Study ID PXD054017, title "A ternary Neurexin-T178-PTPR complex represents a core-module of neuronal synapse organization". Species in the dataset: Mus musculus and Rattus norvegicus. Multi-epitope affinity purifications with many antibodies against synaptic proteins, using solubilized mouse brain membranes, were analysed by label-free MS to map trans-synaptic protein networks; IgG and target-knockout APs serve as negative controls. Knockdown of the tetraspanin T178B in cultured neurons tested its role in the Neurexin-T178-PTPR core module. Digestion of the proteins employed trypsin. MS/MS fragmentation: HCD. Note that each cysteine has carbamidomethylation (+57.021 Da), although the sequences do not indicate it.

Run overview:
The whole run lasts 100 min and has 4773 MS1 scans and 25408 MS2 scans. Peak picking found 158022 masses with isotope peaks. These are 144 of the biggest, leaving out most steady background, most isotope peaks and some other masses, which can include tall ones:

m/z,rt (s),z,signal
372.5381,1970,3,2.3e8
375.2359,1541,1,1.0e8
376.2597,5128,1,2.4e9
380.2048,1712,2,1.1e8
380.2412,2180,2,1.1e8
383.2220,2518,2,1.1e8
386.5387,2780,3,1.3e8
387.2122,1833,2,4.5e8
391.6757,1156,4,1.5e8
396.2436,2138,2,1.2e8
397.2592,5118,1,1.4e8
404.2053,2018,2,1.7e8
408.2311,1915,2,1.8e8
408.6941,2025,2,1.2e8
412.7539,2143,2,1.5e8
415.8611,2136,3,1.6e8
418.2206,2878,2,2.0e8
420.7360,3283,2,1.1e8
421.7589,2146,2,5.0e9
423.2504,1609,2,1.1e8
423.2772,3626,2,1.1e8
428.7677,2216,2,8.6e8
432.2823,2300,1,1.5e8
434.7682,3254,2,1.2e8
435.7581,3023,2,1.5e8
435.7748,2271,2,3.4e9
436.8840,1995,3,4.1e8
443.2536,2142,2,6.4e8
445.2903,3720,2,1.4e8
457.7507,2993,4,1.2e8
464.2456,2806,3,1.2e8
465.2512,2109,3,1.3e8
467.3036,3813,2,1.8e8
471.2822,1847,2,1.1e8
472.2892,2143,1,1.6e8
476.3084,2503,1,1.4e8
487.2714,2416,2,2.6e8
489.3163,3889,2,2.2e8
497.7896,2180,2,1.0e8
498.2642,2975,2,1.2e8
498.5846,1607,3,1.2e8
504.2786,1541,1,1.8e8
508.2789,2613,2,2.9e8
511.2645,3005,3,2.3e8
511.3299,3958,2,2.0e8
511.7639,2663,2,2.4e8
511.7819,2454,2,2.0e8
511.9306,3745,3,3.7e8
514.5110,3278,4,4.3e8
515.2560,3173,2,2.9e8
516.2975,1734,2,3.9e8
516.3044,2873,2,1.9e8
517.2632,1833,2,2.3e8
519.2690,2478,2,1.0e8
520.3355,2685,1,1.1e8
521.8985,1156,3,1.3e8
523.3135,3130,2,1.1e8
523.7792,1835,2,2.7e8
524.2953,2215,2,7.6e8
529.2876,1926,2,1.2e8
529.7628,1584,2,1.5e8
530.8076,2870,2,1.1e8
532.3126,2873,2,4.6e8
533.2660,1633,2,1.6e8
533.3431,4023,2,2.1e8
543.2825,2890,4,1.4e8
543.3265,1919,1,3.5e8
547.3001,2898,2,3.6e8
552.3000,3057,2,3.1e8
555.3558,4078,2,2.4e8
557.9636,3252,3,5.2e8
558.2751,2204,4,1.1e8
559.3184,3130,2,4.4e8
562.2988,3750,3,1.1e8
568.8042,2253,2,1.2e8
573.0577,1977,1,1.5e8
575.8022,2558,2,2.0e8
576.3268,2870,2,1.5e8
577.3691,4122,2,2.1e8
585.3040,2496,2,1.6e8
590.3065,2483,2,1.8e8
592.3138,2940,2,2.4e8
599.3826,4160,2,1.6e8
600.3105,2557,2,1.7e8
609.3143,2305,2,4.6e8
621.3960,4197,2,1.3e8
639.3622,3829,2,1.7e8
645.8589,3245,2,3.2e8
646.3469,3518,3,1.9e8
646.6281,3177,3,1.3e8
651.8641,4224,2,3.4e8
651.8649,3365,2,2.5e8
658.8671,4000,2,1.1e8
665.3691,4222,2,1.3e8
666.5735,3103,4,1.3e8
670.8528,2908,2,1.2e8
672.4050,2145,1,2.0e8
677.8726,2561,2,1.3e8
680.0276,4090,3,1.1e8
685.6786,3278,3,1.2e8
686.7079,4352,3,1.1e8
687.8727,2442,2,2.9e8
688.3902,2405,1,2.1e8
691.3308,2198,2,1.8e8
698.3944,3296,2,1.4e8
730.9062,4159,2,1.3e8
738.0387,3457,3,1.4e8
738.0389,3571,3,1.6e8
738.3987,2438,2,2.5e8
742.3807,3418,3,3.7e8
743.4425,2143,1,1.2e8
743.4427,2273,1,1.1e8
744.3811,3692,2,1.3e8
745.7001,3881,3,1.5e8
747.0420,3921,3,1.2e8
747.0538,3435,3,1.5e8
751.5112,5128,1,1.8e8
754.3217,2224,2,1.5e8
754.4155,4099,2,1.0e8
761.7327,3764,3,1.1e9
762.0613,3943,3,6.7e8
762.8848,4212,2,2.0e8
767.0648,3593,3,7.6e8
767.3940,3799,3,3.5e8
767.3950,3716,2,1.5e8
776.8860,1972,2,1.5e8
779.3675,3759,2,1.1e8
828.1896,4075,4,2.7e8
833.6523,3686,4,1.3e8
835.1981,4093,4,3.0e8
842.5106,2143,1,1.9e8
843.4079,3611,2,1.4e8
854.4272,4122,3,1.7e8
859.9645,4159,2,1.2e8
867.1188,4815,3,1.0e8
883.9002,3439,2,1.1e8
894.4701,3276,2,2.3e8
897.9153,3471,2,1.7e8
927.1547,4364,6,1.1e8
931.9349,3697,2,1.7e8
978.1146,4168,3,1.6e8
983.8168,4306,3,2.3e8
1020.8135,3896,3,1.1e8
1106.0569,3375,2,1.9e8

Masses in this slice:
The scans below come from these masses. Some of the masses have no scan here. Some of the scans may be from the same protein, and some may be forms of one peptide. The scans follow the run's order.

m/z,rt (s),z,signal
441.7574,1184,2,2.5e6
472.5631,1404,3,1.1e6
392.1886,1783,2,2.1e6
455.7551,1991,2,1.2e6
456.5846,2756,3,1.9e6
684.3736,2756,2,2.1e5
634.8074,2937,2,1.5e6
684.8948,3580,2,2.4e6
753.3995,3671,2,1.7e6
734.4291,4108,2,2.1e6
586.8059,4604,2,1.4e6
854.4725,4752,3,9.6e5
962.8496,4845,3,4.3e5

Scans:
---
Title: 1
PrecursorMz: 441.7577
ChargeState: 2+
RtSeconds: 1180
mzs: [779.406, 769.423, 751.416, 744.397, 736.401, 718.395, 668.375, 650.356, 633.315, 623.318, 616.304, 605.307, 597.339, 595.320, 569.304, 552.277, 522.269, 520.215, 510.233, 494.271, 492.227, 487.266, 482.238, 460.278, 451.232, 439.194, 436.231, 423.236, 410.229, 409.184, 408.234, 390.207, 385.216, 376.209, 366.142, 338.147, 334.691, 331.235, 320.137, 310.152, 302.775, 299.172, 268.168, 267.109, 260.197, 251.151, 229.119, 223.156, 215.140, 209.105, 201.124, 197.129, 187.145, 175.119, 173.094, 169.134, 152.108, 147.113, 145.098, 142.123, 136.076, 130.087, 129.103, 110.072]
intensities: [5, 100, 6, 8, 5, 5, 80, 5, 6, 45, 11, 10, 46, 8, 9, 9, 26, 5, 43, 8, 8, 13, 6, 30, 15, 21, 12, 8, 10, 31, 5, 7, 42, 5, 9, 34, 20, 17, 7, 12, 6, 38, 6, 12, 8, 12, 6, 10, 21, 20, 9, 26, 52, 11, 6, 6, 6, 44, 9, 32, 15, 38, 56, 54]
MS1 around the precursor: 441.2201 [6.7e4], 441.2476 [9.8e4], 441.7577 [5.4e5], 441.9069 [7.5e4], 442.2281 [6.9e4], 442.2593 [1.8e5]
Best match: ITAHEALK
Reliability: high, 99%
Protein: Calcium/calmodulin-dependent protein kinase type II subunit beta (Camk2b, P28652, Mus musculus)
Interpreted peaks: 769.423: y7; 668.375: y6; 129.103: y1-18; 110.072: H immonium; 187.145: a2; 597.339: y5; 623.318: b6; 147.113: y1; 385.216: y7(2+); 130.087: y1-17; 299.172: y5(2+); 338.147: int. AHE; 409.184: int. AHEA; 460.278: y4; 197.129: b2-18; 215.140: b2; 439.194: int. TAHE; 209.105: int. AH; 334.691: y6(2+); 331.235: y3; 451.232: int. HEAL; 267.109: int. HE; 310.152: int. TAH; 605.307: b6-18; 145.098: int. TA-28; 552.277: b5; 423.236: b4; 595.320: a6; 260.197: y2; 320.137: int. AHE-18; 173.094: int. TA; 268.168: b3-18; 751.416: y7-18; 376.209: y7-18(2+); 736.401: b7; 718.395: b7-18

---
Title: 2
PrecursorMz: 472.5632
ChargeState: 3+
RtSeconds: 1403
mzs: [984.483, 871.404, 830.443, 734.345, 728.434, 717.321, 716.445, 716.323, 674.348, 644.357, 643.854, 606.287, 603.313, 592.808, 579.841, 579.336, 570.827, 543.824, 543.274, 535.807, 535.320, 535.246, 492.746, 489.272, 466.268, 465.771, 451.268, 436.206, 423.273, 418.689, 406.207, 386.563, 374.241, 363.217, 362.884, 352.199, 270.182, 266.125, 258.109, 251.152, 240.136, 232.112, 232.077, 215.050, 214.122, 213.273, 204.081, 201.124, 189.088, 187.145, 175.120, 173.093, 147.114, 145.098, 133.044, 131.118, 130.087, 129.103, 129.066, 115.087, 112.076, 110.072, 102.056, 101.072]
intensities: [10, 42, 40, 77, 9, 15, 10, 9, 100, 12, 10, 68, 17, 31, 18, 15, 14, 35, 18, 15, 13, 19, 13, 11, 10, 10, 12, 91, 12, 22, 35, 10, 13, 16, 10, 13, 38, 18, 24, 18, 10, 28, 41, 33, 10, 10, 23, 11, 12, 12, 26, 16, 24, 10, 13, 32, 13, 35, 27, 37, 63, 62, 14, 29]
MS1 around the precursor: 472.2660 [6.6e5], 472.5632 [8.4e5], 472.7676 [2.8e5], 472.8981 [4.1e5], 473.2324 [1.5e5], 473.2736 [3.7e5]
Best match: ACVTLHQAEGSSR
Reliability: high, 99%
Protein: Semaphorin-4D (Sema4d, A0A8I6G5Q1, Rattus norvegicus)
Interpreted peaks: 436.206: y8(2+); 734.345: y7; 606.287: y6; 110.072: H immonium; 871.404: y8; 232.077: b2; 406.207: y4; 592.808: y11(2+); 101.072: Q immonium; 175.120: y1; 258.109: int. AEG; 204.081: a2; 535.246: y5; 543.274: y10(2+); 717.321: y7-17; 102.056: E immonium; 492.746: y9(2+); 133.044: C(cam) immonium; 352.199: int. TLH; 451.268: int. VTLH; 984.483: y9

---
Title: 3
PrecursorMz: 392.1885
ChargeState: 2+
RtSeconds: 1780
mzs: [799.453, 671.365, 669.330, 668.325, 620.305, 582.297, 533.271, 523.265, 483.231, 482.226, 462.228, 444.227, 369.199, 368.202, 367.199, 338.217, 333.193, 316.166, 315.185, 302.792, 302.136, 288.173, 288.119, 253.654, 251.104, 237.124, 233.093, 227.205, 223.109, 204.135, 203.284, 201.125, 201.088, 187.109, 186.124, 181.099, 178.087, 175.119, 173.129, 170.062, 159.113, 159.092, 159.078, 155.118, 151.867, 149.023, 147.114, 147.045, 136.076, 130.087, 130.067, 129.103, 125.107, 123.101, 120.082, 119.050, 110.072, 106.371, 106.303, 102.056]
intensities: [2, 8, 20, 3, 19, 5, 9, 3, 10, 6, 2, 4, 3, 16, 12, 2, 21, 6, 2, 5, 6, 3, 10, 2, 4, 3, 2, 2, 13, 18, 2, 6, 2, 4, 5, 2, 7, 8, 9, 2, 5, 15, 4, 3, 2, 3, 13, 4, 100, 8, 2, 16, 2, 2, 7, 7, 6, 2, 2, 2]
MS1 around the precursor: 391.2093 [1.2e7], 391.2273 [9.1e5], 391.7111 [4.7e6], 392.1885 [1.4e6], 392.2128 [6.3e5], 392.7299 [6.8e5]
Best match: YSAETGR
Reliability: fairly high, 85%
Protein: Protein TBATA (Tbata, Q7TSD4, Mus musculus)
Interpreted peaks: 136.076: Y immonium; 333.193: y3; 620.305: y6; 223.109: a2; 288.119: int. SAE; 533.271: y5; 175.119: y1; 302.136: y6-17(2+); 316.166: y3-17; 251.104: b2; 444.227: y4-18; 159.078: int. SA; 462.228: y4; 233.093: b2-18; 201.088: int. AE; 102.056: E immonium; 315.185: y3-18

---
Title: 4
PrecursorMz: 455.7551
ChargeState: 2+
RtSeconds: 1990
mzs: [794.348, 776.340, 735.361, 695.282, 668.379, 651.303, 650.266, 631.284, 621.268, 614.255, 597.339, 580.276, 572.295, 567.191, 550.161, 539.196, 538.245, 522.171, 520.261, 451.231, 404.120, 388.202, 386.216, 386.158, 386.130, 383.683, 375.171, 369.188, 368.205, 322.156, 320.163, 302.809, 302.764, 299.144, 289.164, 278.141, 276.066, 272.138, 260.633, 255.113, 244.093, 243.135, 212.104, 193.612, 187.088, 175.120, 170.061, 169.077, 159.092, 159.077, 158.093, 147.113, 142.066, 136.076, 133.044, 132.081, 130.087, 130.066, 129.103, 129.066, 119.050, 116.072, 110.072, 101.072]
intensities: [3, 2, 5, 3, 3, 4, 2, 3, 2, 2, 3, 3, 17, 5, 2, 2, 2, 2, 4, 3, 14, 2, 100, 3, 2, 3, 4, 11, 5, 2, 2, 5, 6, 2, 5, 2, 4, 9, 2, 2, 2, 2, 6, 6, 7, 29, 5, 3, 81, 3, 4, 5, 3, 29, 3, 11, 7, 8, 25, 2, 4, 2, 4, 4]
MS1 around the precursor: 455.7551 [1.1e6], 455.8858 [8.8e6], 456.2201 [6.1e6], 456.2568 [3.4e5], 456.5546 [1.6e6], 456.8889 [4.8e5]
Best match: (fo)-ITAHEALK
Reliability: very low, 35%
Protein: Calcium/calmodulin-dependent protein kinase type II subunit beta (Camk2b, P28652, Mus musculus), if the peptide is right
Interpreted peaks: 129.103: y1-18; 130.087: y1-17; 147.113: y1; 110.072: H immonium; 580.276: b5; 451.231: b4; 597.339: y5; 668.379: y6; 243.135: b2

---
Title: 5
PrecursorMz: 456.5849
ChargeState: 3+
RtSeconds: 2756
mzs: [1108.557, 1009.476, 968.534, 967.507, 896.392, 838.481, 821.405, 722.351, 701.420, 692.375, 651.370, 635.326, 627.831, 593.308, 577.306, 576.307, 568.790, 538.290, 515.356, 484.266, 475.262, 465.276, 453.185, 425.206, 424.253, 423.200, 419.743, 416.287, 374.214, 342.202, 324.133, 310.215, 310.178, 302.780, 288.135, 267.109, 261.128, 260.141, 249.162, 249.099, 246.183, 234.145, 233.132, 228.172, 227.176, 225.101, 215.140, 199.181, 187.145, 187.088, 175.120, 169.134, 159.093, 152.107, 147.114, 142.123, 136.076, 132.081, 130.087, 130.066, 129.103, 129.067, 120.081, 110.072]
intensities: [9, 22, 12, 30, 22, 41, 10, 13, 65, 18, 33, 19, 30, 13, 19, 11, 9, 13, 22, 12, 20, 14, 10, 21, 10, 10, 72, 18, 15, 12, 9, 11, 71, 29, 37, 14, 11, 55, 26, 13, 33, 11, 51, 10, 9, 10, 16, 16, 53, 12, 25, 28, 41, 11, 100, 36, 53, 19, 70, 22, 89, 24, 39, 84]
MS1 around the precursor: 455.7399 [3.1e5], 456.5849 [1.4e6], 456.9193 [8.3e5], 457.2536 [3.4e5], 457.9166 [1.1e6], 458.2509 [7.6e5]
Best match: ITWEHGEVGLVK
Reliability: high, 99%
Protein: Semaphorin-4D (Sema4d, A0A8I6G5Q1, Rattus norvegicus)
Interpreted peaks: 147.114: y1; 129.103: y1-18; 110.072: H immonium; 419.743: y8(2+); 130.087: y1-17; 701.420: y7; 260.141: int. TW-28; 187.145: a2; 838.481: y8; 159.093: W immonium; 288.135: int. TW; 246.183: y2; 627.831: y11(2+); 1009.476: b9; 515.356: y5; 475.262: y9-18(2+); 577.306: y10(2+); 416.287: y4; 215.140: b2; 267.109: int. EH; 249.099: int. EH-18; 484.266: y9(2+); 228.172: y2-18; 423.200: int. HGEV; 324.133: int. EHG; 568.790: y10-17(2+)

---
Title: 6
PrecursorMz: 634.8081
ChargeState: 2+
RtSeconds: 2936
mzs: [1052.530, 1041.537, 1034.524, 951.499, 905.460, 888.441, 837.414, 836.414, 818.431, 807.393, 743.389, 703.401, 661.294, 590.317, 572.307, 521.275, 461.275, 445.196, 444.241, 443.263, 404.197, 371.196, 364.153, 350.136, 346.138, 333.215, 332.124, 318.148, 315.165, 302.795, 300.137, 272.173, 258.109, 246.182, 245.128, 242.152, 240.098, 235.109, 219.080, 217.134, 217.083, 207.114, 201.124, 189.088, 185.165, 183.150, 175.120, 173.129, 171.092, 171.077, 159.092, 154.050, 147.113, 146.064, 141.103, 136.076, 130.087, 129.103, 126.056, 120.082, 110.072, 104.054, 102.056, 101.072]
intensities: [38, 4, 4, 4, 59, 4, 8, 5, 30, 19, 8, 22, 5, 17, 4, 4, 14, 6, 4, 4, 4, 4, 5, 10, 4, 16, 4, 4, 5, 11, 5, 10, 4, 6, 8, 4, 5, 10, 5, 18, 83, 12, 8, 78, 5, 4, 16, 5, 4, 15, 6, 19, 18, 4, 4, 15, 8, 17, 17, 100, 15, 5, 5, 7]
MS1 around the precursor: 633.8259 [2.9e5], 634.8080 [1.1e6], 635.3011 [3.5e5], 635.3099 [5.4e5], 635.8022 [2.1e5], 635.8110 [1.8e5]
Best match: SEFSDLEQSVK
Reliability: high, 99%
Protein: Semaphorin-4D (Sema4d, A0A8I6G5Q1, Rattus norvegicus)
Interpreted peaks: 120.082: F immonium; 217.083: b2; 189.088: a2; 905.460: y8; 1052.530: y9; 818.431: y7; 703.401: y6; 147.113: y1; 129.103: y1-18; 590.317: y5; 333.215: y3; 461.275: y4; 207.114: int. FS-28; 235.109: int. FS; 350.136: int. FSD; 130.087: y1-17; 101.072: Q immonium; 246.182: y2; 445.196: int. SDLE; 102.056: E immonium; 315.165: int. QSV; 364.153: b3; 240.098: int. EQ-18; 332.124: int. FSD-18; 572.307: y5-18; 443.263: y4-18; 371.196: int. LEQ; 258.109: int. EQ; 888.441: y8-17; 346.138: b3-18; 1034.524: y9-18

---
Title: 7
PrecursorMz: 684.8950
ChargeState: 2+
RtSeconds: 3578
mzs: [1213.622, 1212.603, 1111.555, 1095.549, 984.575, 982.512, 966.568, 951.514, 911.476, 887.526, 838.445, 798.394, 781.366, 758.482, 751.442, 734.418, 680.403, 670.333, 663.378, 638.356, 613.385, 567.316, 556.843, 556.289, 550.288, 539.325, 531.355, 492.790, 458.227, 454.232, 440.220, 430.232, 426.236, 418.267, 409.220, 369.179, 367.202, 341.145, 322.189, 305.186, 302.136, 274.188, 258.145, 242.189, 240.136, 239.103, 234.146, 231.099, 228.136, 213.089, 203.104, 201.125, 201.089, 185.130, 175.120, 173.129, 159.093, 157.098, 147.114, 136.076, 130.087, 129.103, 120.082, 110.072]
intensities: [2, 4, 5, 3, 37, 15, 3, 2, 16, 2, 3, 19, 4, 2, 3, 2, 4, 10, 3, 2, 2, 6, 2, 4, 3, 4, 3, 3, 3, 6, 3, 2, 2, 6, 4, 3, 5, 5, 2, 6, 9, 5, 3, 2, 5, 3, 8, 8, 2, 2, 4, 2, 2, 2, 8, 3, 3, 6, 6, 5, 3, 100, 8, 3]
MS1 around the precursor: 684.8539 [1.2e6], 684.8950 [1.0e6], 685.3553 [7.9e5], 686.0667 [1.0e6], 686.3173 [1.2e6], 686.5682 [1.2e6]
Best match: unidentified

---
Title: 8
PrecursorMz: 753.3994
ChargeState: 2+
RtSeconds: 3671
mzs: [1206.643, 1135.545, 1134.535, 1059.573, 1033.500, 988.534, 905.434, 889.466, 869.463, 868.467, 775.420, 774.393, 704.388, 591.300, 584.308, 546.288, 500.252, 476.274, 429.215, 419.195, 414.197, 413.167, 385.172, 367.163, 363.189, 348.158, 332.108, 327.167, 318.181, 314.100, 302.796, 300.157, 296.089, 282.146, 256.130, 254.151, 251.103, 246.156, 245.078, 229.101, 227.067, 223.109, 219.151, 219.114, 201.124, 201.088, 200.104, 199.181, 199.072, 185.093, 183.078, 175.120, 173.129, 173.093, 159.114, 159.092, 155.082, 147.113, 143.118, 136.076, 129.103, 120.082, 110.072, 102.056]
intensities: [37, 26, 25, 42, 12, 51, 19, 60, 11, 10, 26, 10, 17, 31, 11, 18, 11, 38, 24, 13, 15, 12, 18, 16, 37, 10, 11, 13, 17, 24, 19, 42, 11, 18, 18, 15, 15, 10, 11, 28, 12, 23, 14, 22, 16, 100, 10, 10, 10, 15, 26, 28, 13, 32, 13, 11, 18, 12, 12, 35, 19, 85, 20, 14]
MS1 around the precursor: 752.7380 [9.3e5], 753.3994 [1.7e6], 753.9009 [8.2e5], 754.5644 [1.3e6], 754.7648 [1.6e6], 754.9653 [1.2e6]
Best match: EAVFAVNALDISEK
Reliability: high, 99%
Protein: Semaphorin-4D (Sema4d, A0A8I6G5Q1, Rattus norvegicus)
Interpreted peaks: 201.088: b2; 120.082: F immonium; 889.466: y8; 988.534: y9; 1059.573: y10; 300.157: b3; 476.274: y4; 363.189: y3; 1206.643: y11; 173.093: a2; 591.300: y5; 183.078: b2-18; 775.420: y7; 429.215: b4-18; 219.114: int. FA; 129.103: y1-18; 282.146: b3-18; 318.181: int. AVF; 704.388: y6; 201.124: int. IS; 414.197: int. NALD; 102.056: a1; 173.129: int. IS-28; 147.113: y1; 500.252: b5-18

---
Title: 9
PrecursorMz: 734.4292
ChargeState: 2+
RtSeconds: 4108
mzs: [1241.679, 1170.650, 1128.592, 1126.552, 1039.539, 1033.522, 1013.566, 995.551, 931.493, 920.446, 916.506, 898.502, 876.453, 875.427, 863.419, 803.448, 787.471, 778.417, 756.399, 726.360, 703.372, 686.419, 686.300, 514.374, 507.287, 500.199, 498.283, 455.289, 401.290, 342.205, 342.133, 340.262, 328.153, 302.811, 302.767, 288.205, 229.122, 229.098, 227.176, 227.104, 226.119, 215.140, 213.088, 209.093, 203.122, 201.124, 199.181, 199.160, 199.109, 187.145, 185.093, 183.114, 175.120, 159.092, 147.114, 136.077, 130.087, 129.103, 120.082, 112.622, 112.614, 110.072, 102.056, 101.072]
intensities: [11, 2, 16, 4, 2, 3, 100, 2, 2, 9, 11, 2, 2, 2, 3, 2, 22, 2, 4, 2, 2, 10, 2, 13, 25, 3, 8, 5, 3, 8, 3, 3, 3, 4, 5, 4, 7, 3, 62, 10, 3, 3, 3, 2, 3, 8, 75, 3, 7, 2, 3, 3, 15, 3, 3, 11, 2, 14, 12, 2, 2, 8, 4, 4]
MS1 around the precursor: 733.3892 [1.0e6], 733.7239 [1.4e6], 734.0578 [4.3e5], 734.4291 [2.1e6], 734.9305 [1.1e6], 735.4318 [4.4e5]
Best match: LLLDPETGDLLLR
Reliability: very low, 35%
Also possible: LILDPETGDLLLR (very low, 30%); LLLDPETGDLILR (very low, 30%)
Protein: LOC633332 protein (LOC633332, Q6NZD8, Mus musculus)
Interpreted peaks (best match): 1013.566: y9; 199.181: a2; 227.176: b2; 507.287: y9(2+); 787.471: y7; 1128.592: y10; 175.120: y1; 514.374: y4; 1241.679: y11; 916.506: y8; 686.419: y6; 227.104: int. PE; 498.283: y9-18(2+); 342.205: int. LLD; 199.109: int. PE-28; 455.289: b4; 102.056: E immonium; 288.205: y2; 340.262: b3; 342.133: int. DPE; 401.290: y3; 213.088: int. DP; 500.199: int. PETGD; 328.153: int. PET; 185.093: int. DP-28; 995.551: y9-18; 209.093: int. PE-18; 898.502: y8-18

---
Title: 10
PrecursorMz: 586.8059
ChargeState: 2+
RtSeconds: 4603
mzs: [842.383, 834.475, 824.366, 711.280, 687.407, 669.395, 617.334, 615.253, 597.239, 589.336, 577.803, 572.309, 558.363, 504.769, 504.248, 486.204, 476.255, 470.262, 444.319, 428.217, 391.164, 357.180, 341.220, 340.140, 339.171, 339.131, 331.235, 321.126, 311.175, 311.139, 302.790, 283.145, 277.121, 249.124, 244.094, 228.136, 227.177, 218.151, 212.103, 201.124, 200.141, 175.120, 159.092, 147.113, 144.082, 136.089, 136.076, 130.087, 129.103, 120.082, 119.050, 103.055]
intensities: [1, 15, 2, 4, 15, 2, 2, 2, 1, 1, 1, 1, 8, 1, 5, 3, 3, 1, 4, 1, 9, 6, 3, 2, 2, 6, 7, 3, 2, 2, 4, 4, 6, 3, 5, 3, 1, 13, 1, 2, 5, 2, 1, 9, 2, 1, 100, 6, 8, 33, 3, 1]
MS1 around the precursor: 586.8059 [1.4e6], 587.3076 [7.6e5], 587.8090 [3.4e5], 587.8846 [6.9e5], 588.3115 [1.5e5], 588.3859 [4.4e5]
Best match: (fo)-FYFENLLAK
Reliability: medium, 80%
Protein: Calcium/calmodulin-dependent protein kinase type II subunit beta (Camk2b, P28652, Mus musculus), if the peptide is right
Interpreted peaks: 136.076: Y immonium; 120.082: F immonium; 834.475: y7; 687.407: y6; 218.151: y2; 391.164: int. FEN; 147.113: y1; 129.103: y1-18; 558.363: y5; 331.235: y3; 357.180: int. ENL; 130.087: y1-17; 277.121: int. FE; 504.248: int. FENL; 244.094: int. EN; 200.141: y2-18; 711.280: b5-18; 444.319: y4; 486.204: b3; 249.124: int. FE-28; 321.126: b2-18; 228.136: int. NL; 341.220: int. NLL; 824.366: b6-18; 339.171: int. ENL-18; 615.253: b4; 669.395: y6-18; 201.124: y2-17; 311.139: a2; 227.177: int. LL; 470.262: int. ENLL; 577.803: parent-18(2+); 842.383: b6; 597.239: b4-18

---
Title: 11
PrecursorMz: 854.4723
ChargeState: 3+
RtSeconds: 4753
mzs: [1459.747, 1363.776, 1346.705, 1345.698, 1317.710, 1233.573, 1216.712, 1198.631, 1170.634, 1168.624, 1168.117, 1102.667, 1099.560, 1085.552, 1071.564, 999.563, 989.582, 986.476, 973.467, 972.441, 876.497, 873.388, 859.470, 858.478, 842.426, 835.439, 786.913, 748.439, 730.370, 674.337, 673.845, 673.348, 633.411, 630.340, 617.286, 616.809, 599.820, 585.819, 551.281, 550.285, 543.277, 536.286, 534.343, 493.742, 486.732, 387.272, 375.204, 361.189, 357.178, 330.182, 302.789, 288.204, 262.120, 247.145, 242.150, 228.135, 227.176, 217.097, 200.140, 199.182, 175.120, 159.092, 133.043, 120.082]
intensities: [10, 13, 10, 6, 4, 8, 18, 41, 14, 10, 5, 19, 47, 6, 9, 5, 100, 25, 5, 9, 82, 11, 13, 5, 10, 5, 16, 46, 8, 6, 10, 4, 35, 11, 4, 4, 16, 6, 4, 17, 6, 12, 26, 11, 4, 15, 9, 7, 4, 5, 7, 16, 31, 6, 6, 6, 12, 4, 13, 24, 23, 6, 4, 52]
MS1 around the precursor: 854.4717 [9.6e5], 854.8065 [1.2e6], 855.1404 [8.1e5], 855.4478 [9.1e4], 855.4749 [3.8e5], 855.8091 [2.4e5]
Best match: LICSRPDSGLVFNILQDVFVLR
Reliability: high, 99%
Protein: Semaphorin-4D (Sema4d, A0A8I6G5Q1, Rattus norvegicus)
Interpreted peaks: 989.582: y8; 876.497: y7; 120.082: F immonium; 1099.560: b10; 748.439: y6; 1198.631: b11; 633.411: y5; 262.120: int. FN; 534.343: y4; 986.476: b9; 199.182: a2; 175.120: y1; 1102.667: y9; 1216.712: y10; 550.285: b10(2+); 786.913: b14(2+); 288.204: y2; 599.820: b11(2+); 387.272: y3; 1170.634: a11; 200.140: int. NI-28; 1363.776: y11; 859.470: y7-17; 227.176: b2; 630.340: b5; 493.742: b9(2+); 1459.747: b13; 1168.624: y20(2+) isotope; 842.426: b7; 1346.705: b12 isotope; 375.204: int. FNI; 1071.564: a10; 730.370: b13(2+); 361.189: int. VFN; 1345.698: b12; 228.135: int. NI; 247.145: int. VF; 242.150: int. LQ; 1168.117: y20(2+); 673.348: b12(2+); 357.178: int. LQD; 133.043: C(cam) immonium; 1317.710: a12

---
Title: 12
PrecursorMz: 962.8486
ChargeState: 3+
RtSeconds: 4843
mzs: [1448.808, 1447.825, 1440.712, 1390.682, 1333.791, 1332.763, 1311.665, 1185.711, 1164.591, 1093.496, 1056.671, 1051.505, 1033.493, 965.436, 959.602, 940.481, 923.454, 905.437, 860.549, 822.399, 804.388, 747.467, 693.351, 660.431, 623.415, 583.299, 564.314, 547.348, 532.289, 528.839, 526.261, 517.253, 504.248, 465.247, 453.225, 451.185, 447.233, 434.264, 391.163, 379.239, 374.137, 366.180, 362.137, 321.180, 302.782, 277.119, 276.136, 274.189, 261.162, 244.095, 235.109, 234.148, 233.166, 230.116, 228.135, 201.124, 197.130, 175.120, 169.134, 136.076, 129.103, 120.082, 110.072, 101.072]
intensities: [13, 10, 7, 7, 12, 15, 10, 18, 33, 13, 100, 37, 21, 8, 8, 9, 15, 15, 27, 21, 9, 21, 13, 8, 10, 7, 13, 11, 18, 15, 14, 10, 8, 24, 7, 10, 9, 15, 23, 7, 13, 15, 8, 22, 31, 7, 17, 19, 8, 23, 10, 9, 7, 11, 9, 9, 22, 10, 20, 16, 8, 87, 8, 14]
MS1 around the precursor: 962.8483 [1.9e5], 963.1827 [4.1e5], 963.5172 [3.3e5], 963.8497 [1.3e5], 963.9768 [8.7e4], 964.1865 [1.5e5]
Best match: EVHVVEETQLFQDFEPVLSLLLSSK
Reliability: high, 99%
Protein: Semaphorin-4D (Sema4d, A0A8I6G5Q1, Rattus norvegicus)
Interpreted peaks: 1056.671: y10; 120.082: F immonium; 1051.505: b9; 1164.591: b10; 860.549: y8; 465.247: b4; 244.095: int. QD; 391.163: int. FQD; 197.130: int. PV; 321.180: y3; 822.399: b7; 747.467: y7; 1033.493: b9-18; 169.134: int. PV-28; 1185.711: y11; 276.136: int. FQ; 1332.763: y12; 366.180: b3; 923.454: b8; 528.839: y10(2+); 434.264: y4; 905.437: b8-18; 526.261: b9(2+); 101.072: Q immonium; 564.314: b5; 693.351: b6; 230.116: int. TQ; 547.348: y5; 517.253: b9-18(2+); 1447.825: y13; 623.415: int. PVLSLL; 1311.665: b11; 201.124: a2; 234.148: y2; 804.388: b7-18; 447.233: b4-18; 959.602: y9; 261.162: int. LF; 110.072: H immonium; 129.103: y1-18; 504.248: int. LFQD; 660.431: y6; 233.166: int. LF-28; 277.119: int. FE; 453.225: b8-18(2+)

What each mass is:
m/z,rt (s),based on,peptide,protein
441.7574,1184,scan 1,ITAHEALK,Camk2b
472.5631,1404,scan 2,ACVTLHQAEGSSR,Sema4d
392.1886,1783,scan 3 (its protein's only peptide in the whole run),YSAETGR,Tbata (rests on one peptide)
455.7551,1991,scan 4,(fo)-ITAHEALK (only a guess),"Camk2b, if the peptide is right"
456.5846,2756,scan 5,ITWEHGEVGLVK,Sema4d
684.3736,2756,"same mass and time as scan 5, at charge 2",ITWEHGEVGLVK,Sema4d
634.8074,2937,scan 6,SEFSDLEQSVK,Sema4d
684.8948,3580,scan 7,not assigned,-
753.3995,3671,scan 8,EAVFAVNALDISEK,Sema4d
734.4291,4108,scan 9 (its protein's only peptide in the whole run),LLLDPETGDLLLR (I or L uncertain),LOC633332 protein (Q6NZD8) (rests on one peptide)
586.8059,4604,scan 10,(fo)-FYFENLLAK (uncertain),"Camk2b, if the peptide is right"
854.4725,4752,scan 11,LICSRPDSGLVFNILQDVFVLR,Sema4d
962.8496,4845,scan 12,EVHVVEETQLFQDFEPVLSLLLSSK,Sema4d

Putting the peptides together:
- Scans 2, 5, 6, 8, 11 and 12: 6 peptides of Semaphorin-4D (Sema4d, A0A8I6G5Q1, Rattus norvegicus). These scans cover residues 30-41, 68-81, 279-300, 457-481, 528-540 and 780-790 of its 862 residues.